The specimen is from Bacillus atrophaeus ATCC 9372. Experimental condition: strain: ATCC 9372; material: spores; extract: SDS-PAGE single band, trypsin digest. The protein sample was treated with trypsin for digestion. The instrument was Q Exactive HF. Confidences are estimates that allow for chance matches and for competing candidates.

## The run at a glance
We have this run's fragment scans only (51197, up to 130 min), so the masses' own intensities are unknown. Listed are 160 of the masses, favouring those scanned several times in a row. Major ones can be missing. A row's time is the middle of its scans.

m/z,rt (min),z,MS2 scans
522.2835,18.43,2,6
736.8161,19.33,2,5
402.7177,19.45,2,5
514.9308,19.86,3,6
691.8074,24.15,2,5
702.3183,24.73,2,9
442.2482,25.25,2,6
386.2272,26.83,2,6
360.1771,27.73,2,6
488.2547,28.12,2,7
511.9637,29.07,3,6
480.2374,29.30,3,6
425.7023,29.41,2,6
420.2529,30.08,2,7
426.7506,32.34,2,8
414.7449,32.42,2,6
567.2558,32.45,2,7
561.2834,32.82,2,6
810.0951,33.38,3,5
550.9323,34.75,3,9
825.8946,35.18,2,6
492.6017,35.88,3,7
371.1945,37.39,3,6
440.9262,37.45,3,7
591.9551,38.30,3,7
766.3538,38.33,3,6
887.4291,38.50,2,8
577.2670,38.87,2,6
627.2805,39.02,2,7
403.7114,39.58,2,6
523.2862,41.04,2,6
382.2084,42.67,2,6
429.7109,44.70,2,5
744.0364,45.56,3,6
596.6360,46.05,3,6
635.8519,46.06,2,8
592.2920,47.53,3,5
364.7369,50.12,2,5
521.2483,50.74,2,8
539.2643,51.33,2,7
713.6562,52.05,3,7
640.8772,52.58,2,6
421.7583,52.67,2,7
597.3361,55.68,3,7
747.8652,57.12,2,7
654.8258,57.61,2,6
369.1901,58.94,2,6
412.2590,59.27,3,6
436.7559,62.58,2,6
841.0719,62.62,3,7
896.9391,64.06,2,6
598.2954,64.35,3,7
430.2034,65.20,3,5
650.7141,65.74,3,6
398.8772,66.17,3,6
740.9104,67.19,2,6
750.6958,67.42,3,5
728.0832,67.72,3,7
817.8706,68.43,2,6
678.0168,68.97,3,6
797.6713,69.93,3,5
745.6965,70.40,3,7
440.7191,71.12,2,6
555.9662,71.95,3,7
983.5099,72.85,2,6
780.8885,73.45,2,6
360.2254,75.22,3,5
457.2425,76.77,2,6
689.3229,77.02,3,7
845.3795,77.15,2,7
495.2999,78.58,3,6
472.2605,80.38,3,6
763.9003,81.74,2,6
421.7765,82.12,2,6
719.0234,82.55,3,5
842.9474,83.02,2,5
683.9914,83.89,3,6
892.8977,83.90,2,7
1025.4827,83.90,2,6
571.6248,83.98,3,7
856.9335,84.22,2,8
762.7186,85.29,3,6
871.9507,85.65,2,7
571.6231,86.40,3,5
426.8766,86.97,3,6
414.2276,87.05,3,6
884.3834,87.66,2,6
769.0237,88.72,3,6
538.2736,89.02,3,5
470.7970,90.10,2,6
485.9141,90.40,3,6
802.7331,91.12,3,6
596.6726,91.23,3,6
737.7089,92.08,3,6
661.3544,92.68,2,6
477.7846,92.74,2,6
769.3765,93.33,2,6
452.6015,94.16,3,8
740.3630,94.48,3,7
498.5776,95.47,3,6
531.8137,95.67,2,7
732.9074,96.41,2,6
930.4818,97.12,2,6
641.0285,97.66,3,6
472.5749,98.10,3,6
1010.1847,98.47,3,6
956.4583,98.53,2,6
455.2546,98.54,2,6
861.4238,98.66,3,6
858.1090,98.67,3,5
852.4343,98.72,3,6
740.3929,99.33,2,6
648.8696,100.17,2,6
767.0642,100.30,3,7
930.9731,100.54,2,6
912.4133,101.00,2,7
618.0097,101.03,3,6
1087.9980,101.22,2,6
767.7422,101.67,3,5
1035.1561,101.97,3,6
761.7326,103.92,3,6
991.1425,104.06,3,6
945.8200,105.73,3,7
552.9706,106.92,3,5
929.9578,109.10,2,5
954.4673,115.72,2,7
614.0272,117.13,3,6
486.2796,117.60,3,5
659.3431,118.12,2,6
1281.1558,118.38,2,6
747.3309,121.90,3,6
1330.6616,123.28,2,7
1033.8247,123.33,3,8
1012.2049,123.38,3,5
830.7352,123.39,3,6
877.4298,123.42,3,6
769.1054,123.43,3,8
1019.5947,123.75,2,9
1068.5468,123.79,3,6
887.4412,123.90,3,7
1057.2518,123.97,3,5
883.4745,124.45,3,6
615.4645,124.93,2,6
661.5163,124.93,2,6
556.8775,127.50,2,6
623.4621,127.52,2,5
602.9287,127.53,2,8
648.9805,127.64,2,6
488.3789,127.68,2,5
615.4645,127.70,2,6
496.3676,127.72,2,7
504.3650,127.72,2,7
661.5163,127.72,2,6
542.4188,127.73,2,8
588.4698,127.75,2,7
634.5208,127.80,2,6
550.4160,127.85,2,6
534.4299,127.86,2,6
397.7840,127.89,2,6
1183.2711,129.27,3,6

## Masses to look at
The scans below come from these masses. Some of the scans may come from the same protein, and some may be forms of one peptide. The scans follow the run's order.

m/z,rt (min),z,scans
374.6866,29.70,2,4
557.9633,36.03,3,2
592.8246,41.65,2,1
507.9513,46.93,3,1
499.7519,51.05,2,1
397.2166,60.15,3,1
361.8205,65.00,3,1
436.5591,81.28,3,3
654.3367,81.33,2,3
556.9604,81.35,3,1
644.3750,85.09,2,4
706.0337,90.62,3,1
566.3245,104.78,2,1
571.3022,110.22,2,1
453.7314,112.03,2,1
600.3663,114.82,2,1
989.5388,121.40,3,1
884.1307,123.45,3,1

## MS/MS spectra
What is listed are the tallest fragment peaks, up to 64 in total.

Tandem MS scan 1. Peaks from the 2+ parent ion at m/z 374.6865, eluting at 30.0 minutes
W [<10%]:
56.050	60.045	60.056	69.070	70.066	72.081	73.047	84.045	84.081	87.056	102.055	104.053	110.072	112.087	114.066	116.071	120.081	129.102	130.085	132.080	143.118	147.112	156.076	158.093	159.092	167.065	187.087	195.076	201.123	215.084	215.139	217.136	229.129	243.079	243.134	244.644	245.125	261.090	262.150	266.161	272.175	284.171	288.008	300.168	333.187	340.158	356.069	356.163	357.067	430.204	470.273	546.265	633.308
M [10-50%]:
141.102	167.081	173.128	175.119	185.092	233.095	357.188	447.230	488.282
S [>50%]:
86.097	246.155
Hits:
1) EIAAC[+57.0215]GK [65%]
Source protein: Allantoinase (allB, A0ABM5M116), if the peptide is right
Identified fragments:
mz,ion
86.097,Imm-L/I
102.055,a(1)
84.045,Imm-E-H2O
84.081,Imm-K-NH3
243.134,b(2)
215.139,a(2)
129.102,y(1)-H2O
147.112,y(1)
130.085,y(1)-NH3

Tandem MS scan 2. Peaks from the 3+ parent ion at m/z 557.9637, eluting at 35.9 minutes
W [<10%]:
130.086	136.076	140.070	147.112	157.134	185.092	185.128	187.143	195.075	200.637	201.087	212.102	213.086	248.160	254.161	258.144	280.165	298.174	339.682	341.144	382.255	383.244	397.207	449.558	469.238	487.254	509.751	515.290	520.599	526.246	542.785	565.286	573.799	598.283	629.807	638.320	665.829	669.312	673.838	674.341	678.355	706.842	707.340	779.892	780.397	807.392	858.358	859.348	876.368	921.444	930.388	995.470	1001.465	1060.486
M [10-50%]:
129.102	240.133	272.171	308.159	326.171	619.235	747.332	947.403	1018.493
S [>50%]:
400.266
Hits:
1) IKQSMHENLTIETK [90%]
Source protein: inositol-phosphate phosphatase (BATR1942_05110, A0ABM5LVY5)
Identified fragments:
mz,ion
129.102,y(1)-H2O
707.340,y(12)-NH3++
248.160,y(2)
147.112,y(1)
706.842,y(12)-H2O++
130.086,y(1)-NH3
780.397,y(13)++ isotope
779.892,y(13)++
542.785,y(9)++

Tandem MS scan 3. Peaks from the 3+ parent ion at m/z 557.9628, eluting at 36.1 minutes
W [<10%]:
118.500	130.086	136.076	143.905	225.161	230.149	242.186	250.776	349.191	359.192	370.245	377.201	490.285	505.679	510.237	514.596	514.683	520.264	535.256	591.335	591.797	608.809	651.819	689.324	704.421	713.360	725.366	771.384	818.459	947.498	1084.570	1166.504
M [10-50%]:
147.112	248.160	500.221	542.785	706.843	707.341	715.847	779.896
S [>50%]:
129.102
The same precursor as scan 2 and at about the same time. Shared peaks include that scan's y(1), y(2), y(9)++ and y(13)++.
Hits:
1) IKQSMHENLTIETK [99%]
Source protein: inositol-phosphate phosphatase (BATR1942_05110, A0ABM5LVY5)
Identified fragments:
mz,ion
129.102,y(1)-H2O
707.341,y(12)-NH3++
248.160,y(2)
706.843,y(12)-H2O++
779.896,y(13)++
715.847,y(12)++
147.112,y(1)
542.785,y(9)++
520.264,y(13)+++
591.335,y(5)
370.245,b(3)
359.192,y(3)-H2O
242.186,b(2)
377.201,y(3)
704.421,y(6)
947.498,y(8)
818.459,y(7)
651.819,y(11)++
130.086,y(1)-NH3
591.797,b(10)++
1084.570,y(9)
725.366,b(6)
225.161,b(2)-NH3
490.285,y(4)
230.149,y(2)-H2O
771.384,y(13)-NH3++

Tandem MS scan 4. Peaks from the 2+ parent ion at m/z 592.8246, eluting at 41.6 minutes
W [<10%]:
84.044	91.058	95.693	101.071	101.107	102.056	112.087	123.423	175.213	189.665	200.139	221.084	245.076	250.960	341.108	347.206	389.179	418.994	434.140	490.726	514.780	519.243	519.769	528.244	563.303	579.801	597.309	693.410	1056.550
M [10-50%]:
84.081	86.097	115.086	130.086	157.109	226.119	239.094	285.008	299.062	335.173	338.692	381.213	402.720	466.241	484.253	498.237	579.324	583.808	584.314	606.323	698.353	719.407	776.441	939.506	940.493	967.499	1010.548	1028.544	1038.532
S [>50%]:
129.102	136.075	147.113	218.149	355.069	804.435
Hits:
1) RPPDLPQYAK [99%]
Source protein: DJ-1/PfpI domain-containing protein (BATR1942_13410, A0ABM5M0R4)
Identified fragments:
mz,ion
804.435,b(7)
129.102,y(1)-H2O
136.075,Imm-Y
147.113,y(1)
218.149,y(2)
579.324,b(5)
84.081,Imm-K-NH3
466.241,b(4)
1038.532,b(9)
967.499,b(8)
130.086,y(1)-NH3
381.213,y(3)
338.692,b(6)++
402.720,b(7)++
86.097,Imm-L/I
939.506,a(8)
226.119,internal-PQ
719.407,y(6)
1028.544,y(9)
584.314,precursor-NH3++
484.253,b(8)++
606.323,y(5)
776.441,a(7)
200.139,y(2)-H2O
519.769,b(9)++
112.087,Imm-R-NH3
84.044,Imm-Q-NH3
389.179,internal-PQY
101.071,Imm-Q
101.107,Imm-K

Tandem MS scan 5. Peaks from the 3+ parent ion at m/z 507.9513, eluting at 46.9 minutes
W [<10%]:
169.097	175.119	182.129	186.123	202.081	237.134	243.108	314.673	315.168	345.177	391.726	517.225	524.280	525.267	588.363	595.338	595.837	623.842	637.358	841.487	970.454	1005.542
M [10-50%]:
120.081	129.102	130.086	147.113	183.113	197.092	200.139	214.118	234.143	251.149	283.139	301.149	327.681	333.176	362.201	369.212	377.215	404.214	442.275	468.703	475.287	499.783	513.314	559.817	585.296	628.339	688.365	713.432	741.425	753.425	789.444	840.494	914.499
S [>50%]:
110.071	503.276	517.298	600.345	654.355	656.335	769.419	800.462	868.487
Hits:
1) LREEGAIVHLAGEK [99%]
Source protein: DJ-1/PfpI domain-containing protein (BATR1942_13410, A0ABM5M0R4)
Identified fragments:
mz,ion
868.487,b(8)
656.335,b(6)
110.071,Imm-H
769.419,b(7)
654.355,y(6)
517.298,y(5)
503.276,b(9)++
404.214,y(4)
327.681,y(6)++
129.102,y(1)-H2O
147.113,y(1)
130.086,y(1)-NH3
741.425,a(7)
753.425,y(7)
840.494,a(8)
628.339,a(6)
559.817,b(10)++
377.215,y(7)++
251.149,internal-HL
585.296,b(5)
333.176,y(3)
688.365,b(13)++
623.842,b(12)++
595.837,b(11)++ isotope
595.338,b(11)++
1005.542,b(9)
315.168,y(3)-H2O
237.134,internal-VH
Likely also present: VNSISAGPIR (2+), giving y(1) 175.119, b(2) 214.118, b(3) 301.149, y(4) 442.275, y(5) 513.314, y(6) 600.345, y(7) 713.432, y(8) 800.462, y(9) 914.499

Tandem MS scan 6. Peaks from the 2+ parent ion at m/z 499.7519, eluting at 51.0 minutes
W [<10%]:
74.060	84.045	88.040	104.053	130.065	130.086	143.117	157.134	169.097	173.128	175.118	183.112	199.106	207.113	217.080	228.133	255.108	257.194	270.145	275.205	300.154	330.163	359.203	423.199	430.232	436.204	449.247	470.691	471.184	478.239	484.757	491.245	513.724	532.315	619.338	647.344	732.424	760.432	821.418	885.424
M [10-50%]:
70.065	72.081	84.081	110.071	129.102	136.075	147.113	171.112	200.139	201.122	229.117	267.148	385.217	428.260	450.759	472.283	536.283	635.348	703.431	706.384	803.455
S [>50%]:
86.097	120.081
Hits:
1) IDAYITM[+15.9949]R [99%]
Source protein: inositol-phosphate phosphatase (BATR1942_05110, A0ABM5LVY5)
Identified fragments:
mz,ion
86.097,Imm-L/I
229.117,b(2)
136.075,Imm-Y
635.348,y(5)-CH4SO
706.384,y(6)-CH4SO
536.283,y(4)
472.283,y(4)-CH4SO
201.122,a(2)
175.118,y(1)
74.060,Imm-T
300.154,b(3)
423.199,y(3)
88.040,Imm-D
104.053,Imm-M
359.203,y(3)-CH4SO

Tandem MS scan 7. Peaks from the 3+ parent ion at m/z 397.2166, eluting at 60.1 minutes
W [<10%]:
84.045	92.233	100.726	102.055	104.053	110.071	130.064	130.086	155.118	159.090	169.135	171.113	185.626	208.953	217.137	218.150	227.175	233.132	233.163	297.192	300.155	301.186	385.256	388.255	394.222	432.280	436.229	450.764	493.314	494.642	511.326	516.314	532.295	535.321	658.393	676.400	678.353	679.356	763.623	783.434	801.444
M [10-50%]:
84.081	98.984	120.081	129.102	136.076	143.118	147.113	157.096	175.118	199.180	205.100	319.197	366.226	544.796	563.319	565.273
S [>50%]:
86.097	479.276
Hits:
1) TMGLEVIRDR [99%]
Source protein: Gluconeogenesis factor (BATR1942_15285, A0ABM5M1P4)
Identified fragments:
mz,ion
86.097,Imm-L/I
479.276,y(8)++
175.118,y(1)
205.100,a(2)
544.796,y(9)++
104.053,Imm-M
84.045,Imm-E-H2O
450.764,y(7)++
658.393,y(5)
394.222,y(6)++
300.155,internal-GLE
102.055,Imm-E

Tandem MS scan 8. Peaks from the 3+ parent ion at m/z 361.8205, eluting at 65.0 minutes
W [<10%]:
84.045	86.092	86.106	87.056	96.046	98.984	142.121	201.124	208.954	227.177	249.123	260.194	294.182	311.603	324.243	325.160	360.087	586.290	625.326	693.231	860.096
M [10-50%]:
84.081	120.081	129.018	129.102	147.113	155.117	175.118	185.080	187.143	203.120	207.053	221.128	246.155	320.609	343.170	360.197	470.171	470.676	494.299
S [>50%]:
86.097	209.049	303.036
Hits: not identified

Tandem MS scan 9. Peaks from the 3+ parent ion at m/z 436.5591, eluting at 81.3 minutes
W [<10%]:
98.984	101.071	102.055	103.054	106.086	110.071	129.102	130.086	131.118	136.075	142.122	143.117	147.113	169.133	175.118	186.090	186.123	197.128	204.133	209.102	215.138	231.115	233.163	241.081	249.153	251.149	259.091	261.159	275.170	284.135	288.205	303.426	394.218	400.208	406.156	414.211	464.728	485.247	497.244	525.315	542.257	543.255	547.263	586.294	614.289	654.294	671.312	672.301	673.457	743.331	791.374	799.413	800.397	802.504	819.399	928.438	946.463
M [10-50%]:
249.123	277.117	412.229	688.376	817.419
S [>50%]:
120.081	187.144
Hits:
1) TIFEEYLHAGK [99%]
Source protein: inositol-phosphate phosphatase (BATR1942_05110, A0ABM5LVY5)
Identified fragments:
mz,ion
187.144,a(2)
120.081,Imm-F
249.123,internal-FE-CO
817.419,y(7)
277.117,internal-FE
412.229,y(4)
688.376,y(6)
215.138,b(2)
275.170,y(3)
946.463,y(8)
110.071,Imm-H
464.728,y(8)-H2O++
525.315,y(5)
209.102,internal-HA
204.133,y(2)
799.413,y(7)-H2O
136.075,Imm-Y
129.102,y(1)-H2O
547.263,y(9)++
800.397,y(7)-NH3
102.055,Imm-E
543.255,internal-EYLH
147.113,y(1)
400.208,y(7)-H2O++
394.218,y(4)-H2O
414.211,internal-YLH
233.163,internal-IF-CO
130.086,y(1)-NH3
241.081,internal-EE-H2O
485.247,internal-YLHA
251.149,internal-LH
197.128,b(2)-H2O
259.091,internal-EE
186.123,y(2)-H2O
261.159,internal-IF

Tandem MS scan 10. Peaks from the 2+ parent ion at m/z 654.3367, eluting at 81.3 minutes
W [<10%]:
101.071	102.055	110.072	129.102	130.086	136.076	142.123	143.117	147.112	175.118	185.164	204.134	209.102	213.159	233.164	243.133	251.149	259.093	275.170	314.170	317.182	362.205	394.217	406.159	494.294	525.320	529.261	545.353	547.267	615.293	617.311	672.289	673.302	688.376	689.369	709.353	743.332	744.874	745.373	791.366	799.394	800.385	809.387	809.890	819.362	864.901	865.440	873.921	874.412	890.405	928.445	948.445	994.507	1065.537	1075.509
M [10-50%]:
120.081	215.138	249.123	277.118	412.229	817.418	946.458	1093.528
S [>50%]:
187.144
Same neutral mass as scan 9, in a different charge state and at about the same time. The peaks in common include that scan's y(1), y(2), y(3), y(4), y(6), y(7), y(8) and y(9)++.
Hits:
1) TIFEEYLHAGK [99%]
Source protein: inositol-phosphate phosphatase (BATR1942_05110, A0ABM5LVY5)
Identified fragments:
mz,ion
187.144,a(2)
1093.528,y(9)
215.138,b(2)
120.081,Imm-F
412.229,y(4)
817.418,y(7)
946.458,y(8)
249.123,internal-FE-CO
277.118,internal-FE
547.267,y(9)++
688.376,y(6)
275.170,y(3)
129.102,y(1)-H2O
110.072,Imm-H
204.134,y(2)
136.076,Imm-Y
209.102,internal-HA
394.217,y(4)-H2O
147.112,y(1)
259.093,internal-EE
406.159,internal-FEE
362.205,b(3)
928.445,y(8)-H2O
800.385,y(7)-NH3
102.055,Imm-E
1075.509,y(9)-H2O
130.086,y(1)-NH3
251.149,internal-LH
Likely also present: LEAEEEIAYIK (2+), giving b(2) 243.133, b(3) 314.170, y(4) 494.294, y(8) 994.507, y(9) 1065.537

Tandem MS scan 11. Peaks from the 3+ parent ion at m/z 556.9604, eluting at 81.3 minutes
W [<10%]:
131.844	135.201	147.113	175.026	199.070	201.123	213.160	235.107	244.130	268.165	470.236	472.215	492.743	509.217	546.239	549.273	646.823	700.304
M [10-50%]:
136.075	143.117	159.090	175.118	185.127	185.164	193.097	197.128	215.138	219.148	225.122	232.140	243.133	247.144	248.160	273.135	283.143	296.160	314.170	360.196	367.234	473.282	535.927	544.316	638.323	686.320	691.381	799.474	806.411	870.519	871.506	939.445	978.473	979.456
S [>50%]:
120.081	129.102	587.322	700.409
Hits:
1) LYKEDTIDFALQGR [99%]
Source protein: UPF0178 protein BATR1942_10920 (BATR1942_10920, A0ABM5LZ48)
Identified fragments:
mz,ion
120.081,Imm-F
473.282,y(4)
136.075,Imm-Y
544.316,y(5)
175.118,y(1)
360.196,y(3)
806.411,y(7)
232.140,y(2)
691.381,y(6)
978.473,b(8)
646.823,b(11)-NH3++

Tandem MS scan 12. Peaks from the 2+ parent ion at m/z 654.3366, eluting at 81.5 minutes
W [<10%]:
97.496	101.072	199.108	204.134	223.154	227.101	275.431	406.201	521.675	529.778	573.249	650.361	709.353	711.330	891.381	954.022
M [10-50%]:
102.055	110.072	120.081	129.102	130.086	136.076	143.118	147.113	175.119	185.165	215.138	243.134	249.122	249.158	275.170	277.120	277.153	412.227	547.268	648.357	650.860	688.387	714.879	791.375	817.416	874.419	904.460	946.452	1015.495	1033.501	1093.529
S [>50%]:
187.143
Same precursor as scan 10 and at about the same time. Shared peaks include scan 10's y(2), y(3), y(4), y(6), y(7), y(8), y(9) and y(9)++.
Hits:
1) TIFEEYLHAGK [99%]
Source protein: inositol-phosphate phosphatase (BATR1942_05110, A0ABM5LVY5)
Identified fragments:
mz,ion
187.143,a(2)
129.102,y(1)-H2O
136.076,Imm-Y
215.138,b(2)
1093.529,y(9)
249.158,internal-YL-CO
120.081,Imm-F
110.072,Imm-H
817.416,y(7)
1033.501,b(8)
412.227,y(4)
147.113,y(1)
277.153,internal-YL
946.452,y(8)
130.086,y(1)-NH3
1015.495,b(8)-H2O
102.055,Imm-E
275.170,y(3)
547.268,y(9)++
688.387,y(6)
204.134,y(2)

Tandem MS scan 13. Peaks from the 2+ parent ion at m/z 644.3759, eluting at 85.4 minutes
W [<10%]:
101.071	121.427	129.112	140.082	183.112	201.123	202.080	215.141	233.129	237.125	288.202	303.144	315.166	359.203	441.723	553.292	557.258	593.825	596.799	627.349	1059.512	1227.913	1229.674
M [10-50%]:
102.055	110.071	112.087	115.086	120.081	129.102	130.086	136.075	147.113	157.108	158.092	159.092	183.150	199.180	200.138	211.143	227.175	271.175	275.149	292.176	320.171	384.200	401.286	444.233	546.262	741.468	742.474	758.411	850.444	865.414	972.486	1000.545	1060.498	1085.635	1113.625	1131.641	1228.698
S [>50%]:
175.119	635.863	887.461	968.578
Hits:
1) RYPEVLEIIR [99%]
Source protein: DJ-1/PfpI domain-containing protein (BATR1942_13410, A0ABM5M0R4)
Identified fragments:
mz,ion
635.863,precursor-NH3++
175.119,y(1)
887.461,b(7)
968.578,y(8)
1131.641,y(9)
136.075,Imm-Y
157.108,y(1)-H2O
1000.545,b(8)
401.286,y(3)
199.180,internal-II-CO
320.171,b(2)
1113.625,b(9)
271.175,y(2)-NH3
546.262,b(4)
742.474,y(6)
1085.635,a(9)
112.087,Imm-R-NH3
102.055,Imm-E
158.092,y(1)-NH3
227.175,internal-II
292.176,a(2)
758.411,b(6)
444.233,b(7)++
288.202,y(2)
303.144,b(2)-NH3
129.112,a(1)

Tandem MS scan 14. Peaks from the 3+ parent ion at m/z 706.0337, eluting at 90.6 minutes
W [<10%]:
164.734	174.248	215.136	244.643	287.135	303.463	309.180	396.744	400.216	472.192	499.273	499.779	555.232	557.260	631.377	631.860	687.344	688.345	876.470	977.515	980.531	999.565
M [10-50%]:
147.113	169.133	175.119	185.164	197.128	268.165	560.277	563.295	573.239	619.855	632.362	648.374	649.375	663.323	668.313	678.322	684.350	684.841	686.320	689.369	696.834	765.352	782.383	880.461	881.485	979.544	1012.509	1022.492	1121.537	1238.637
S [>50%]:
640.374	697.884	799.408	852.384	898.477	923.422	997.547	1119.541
Hits:
1) NGYHTILVVPVASSDGMVTR [99%]
Source protein: Hydrolase (BATR1942_11160, A0ABM5LYZ8)
Identified fragments:
mz,ion
923.422,y(9)
898.477,b(8)
1119.541,y(11)
997.547,b(9)
799.408,b(7)
852.384,y(8)
169.133,internal-VP-CO
563.295,y(5)
175.119,y(1)
197.128,internal-VP
560.277,y(11)++
1022.492,y(10)
765.352,y(7)
268.165,internal-PVA
573.239,b(5)
678.322,y(6)
686.320,b(6)
880.461,b(8)-H2O
782.383,b(7)-NH3
668.313,b(6)-H2O
499.779,b(9)++ isotope
472.192,b(4)
499.273,b(9)++
215.136,internal-TI
555.232,b(5)-H2O

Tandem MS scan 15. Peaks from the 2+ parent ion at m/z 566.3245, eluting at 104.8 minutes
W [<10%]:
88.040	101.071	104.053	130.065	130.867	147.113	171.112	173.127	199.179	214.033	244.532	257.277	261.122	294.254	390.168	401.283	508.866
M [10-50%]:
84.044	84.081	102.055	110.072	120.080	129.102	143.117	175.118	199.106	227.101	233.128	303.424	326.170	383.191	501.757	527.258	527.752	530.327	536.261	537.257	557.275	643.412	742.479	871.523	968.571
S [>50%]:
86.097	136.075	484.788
Relative to scan 13, the neutral mass is about 156.10 Da lighter. Shared peaks include scan 13's y(1), y(3), y(6) and y(8). Shifted by that mass: scan 13's b(4) to 390.168 (b(3) here).
Hits:
1) YPEVLEIIR [99%]
Source protein: DJ-1/PfpI domain-containing protein (BATR1942_13410, A0ABM5M0R4)
Identified fragments:
mz,ion
86.097,Imm-L/I
136.075,Imm-Y
484.788,y(8)++
742.479,y(6)
643.412,y(5)
871.523,y(7)
227.101,internal-PE
968.571,y(8)
175.118,y(1)
530.327,y(4)
199.106,internal-PE-CO
326.170,internal-PEV
233.128,a(2)
102.055,Imm-E
84.044,Imm-E-H2O
390.168,b(3)
401.283,y(3)
261.122,b(2)

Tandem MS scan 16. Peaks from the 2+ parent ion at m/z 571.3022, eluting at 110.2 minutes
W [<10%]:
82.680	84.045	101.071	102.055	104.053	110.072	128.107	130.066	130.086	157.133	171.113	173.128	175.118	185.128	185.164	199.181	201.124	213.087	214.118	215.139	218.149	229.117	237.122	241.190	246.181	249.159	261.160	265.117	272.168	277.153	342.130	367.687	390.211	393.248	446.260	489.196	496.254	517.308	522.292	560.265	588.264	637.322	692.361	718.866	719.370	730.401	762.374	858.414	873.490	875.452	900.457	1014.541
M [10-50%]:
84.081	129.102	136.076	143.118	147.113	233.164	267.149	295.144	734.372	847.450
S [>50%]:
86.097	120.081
Hits:
1) FFLPDEFVK [99%]
Source protein: Hydrolase (BATR1942_11160, A0ABM5LYZ8)
Identified fragments:
mz,ion
86.097,Imm-L/I
120.081,Imm-F
267.149,a(2)
734.372,y(6)
129.102,y(1)-H2O
295.144,b(2)
84.081,Imm-K-NH3
847.450,y(7)
147.113,y(1)
233.164,internal-FL-CO
489.196,internal-PDEF
130.086,y(1)-NH3
342.130,internal-PDE
84.045,Imm-E-H2O
102.055,Imm-E
522.292,y(4)
588.264,internal-PDEFV
261.160,internal-FL
367.687,y(6)++
637.322,y(5)
393.248,y(3)
213.087,internal-PD
246.181,y(2)

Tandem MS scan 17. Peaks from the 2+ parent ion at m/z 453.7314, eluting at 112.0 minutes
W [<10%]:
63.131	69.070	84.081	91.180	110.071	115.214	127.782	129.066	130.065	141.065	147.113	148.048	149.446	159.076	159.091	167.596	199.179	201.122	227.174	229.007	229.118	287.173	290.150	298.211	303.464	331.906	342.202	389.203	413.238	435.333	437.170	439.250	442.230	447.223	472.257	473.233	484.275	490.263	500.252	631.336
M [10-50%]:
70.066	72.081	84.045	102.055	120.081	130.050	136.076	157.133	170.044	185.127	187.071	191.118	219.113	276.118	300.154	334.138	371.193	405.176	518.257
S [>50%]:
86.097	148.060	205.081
Hits:
1) AFADILAGE [99%]
Source protein: DJ-1/PfpI domain-containing protein (BATR1942_13410, A0ABM5M0R4)
Identified fragments:
mz,ion
205.081,y(2)
86.097,Imm-L/I
148.060,y(1)
120.081,Imm-F
191.118,a(2)
187.071,y(2)-H2O
130.050,y(1)-H2O
219.113,b(2)
405.176,b(4)
334.138,internal-FAD
102.055,Imm-E
276.118,y(3)
518.257,b(5)
84.045,Imm-E-H2O
300.154,internal-ADI
185.127,internal-LA
157.133,internal-LA-CO
371.193,y(4)-H2O
389.203,y(4)
490.263,a(5)
227.174,internal-IL
290.150,b(3)
413.238,internal-ADIL
129.066,internal-AG
199.179,internal-IL-CO
484.275,y(5)-H2O
500.252,b(5)-H2O
229.118,internal-DI
201.122,internal-DI-CO
447.223,internal-FADI
342.202,internal-DIL
298.211,internal-ILA

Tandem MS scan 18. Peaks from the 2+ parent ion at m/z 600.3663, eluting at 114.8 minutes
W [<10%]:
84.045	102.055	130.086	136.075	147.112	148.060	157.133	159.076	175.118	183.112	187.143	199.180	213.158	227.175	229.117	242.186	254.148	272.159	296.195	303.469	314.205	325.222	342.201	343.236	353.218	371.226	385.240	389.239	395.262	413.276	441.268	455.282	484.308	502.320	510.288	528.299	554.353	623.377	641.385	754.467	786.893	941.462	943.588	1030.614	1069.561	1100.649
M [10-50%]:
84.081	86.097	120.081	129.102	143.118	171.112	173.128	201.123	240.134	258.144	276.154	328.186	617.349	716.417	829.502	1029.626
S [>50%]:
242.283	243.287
Hits:
1) VASLLVDLLKE [99%]
Source protein: Gluconeogenesis factor (BATR1942_15285, A0ABM5M1P4)
Identified fragments:
mz,ion
86.097,Imm-L/I
143.118,a(2)
171.112,b(2)
276.154,y(2)
716.417,y(6)
829.502,y(7)
84.081,Imm-K-NH3
1029.626,y(9)
240.134,b(3)-H2O
328.186,internal-LVD
258.144,b(3)
617.349,y(5)
441.268,internal-LLVD
353.218,b(4)-H2O
84.045,Imm-E-H2O
342.201,internal-DLL
1100.649,y(10)
314.205,internal-SLL
389.239,y(3)
102.055,Imm-E
413.276,internal-SLLV
254.148,internal-ASL-H2O
502.320,y(4)
296.195,internal-SLL-H2O
371.226,b(4)
272.159,internal-ASL
484.308,b(5)
343.236,a(4)
148.060,y(1)

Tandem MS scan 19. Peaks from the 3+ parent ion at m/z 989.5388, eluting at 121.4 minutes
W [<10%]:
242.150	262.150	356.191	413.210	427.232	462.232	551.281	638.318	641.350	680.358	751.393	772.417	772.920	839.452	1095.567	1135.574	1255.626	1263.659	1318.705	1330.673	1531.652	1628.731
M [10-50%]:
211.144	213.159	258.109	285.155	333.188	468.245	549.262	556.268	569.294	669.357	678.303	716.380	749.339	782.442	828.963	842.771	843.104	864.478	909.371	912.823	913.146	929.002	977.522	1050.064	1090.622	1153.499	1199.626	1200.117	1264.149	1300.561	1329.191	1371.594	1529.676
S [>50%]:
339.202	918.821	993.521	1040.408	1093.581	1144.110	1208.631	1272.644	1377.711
Hits:
1) LVPLQETSIEEAILAINATWVTENRR [99%]
Source protein: inositol-phosphate phosphatase (BATR1942_05110, A0ABM5LVY5)
Identified fragments:
mz,ion
1144.110,y(20)++
1208.631,y(21)++
1272.644,y(22)++
1093.581,y(19)++
993.521,y(17)++
1377.711,y(24)++
918.821,y(24)+++
339.202,internal-PLQ
1050.064,y(18)++
1264.149,y(22)-NH3++
211.144,internal-PL
929.002,y(16)++
864.478,y(15)++
468.245,internal-PLQE
1329.191,y(23)++
1200.117,y(21)-NH3++
569.294,internal-PLQET
258.109,internal-QE
828.963,y(14)++
213.159,b(2)
1199.626,y(21)-H2O++
772.920,y(13)++ isotope
1263.659,y(22)-H2O++
772.417,y(13)++
680.358,y(11)++
1135.574,y(20)-NH3++
242.150,internal-LQ

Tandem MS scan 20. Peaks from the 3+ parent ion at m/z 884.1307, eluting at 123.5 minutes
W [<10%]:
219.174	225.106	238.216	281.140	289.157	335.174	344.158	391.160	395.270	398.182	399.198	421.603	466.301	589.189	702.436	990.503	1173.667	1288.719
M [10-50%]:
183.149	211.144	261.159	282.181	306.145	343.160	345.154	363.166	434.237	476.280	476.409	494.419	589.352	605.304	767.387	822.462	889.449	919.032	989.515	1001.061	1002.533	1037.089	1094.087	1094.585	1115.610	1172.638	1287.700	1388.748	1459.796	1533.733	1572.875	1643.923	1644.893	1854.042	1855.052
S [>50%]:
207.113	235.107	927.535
Hits: not identified
A peptide near this m/z would explain some peaks: SFAGVDAFPIALATNDVEKIIETVK (3+), giving b(2) 235.107, b(3) 306.145, b(4) 363.166, y(5) 589.352, y(6) 702.436, y(10) 1173.667, y(13) 1459.796, y(14) 1572.875, y(15) 1643.923

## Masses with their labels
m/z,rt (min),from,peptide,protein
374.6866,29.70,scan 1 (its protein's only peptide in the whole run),EIAAC[+57.0215]GK (uncertain),"allB, if the peptide is right (rests on one peptide)"
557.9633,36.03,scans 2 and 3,IKQSMHENLTIETK,inositol-phosphate phosphatase (A0ABM5LVY5)
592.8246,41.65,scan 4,RPPDLPQYAK,DJ-1/PfpI domain-containing protein (A0ABM5M0R4)
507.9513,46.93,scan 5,LREEGAIVHLAGEK,DJ-1/PfpI domain-containing protein (A0ABM5M0R4)
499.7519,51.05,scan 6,IDAYITM[+15.9949]R,inositol-phosphate phosphatase (A0ABM5LVY5)
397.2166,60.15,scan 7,TMGLEVIRDR,Gluconeogenesis factor (A0ABM5M1P4)
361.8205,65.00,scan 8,unassigned,-
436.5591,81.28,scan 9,TIFEEYLHAGK,inositol-phosphate phosphatase (A0ABM5LVY5)
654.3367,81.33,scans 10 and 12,TIFEEYLHAGK,inositol-phosphate phosphatase (A0ABM5LVY5)
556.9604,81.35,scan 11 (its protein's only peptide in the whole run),LYKEDTIDFALQGR,UPF0178 protein BATR1942_10920 (A0ABM5LZ48) (rests on one peptide)
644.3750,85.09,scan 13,RYPEVLEIIR,DJ-1/PfpI domain-containing protein (A0ABM5M0R4)
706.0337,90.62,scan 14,NGYHTILVVPVASSDGMVTR,Hydrolase (A0ABM5LYZ8)
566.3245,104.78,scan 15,YPEVLEIIR,DJ-1/PfpI domain-containing protein (A0ABM5M0R4)
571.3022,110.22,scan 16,FFLPDEFVK,Hydrolase (A0ABM5LYZ8)
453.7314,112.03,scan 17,AFADILAGE,DJ-1/PfpI domain-containing protein (A0ABM5M0R4)
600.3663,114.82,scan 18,VASLLVDLLKE,Gluconeogenesis factor (A0ABM5M1P4)
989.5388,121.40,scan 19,LVPLQETSIEEAILAINATWVTENRR,inositol-phosphate phosphatase (A0ABM5LVY5)
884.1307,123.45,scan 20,unassigned,-

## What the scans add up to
- Scans 2, 3, 6, 9, 10, 12 and 19: 4 peptides of inositol-phosphate phosphatase (BATR1942_05110, A0ABM5LVY5). These scans cover residues 22-35, 143-168, 202-209 and 255-265 of its 265 residues.
- Scans 4, 5, 13, 15 and 17: 5 peptides of DJ-1/PfpI domain-containing protein (BATR1942_13410, A0ABM5M0R4). These scans cover residues 28-41, 84-93 and 156-174 of its 174 residues.
- Scans 7 and 18: 2 peptides of Gluconeogenesis factor (BATR1942_15285, A0ABM5M1P4). These scans cover residues 282-291 and 307-317 of its 317 residues.
- Scans 14 and 16: 2 peptides of Hydrolase (BATR1942_11160, A0ABM5LYZ8). These scans cover residues 5-13 and 130-149 of its 172 residues.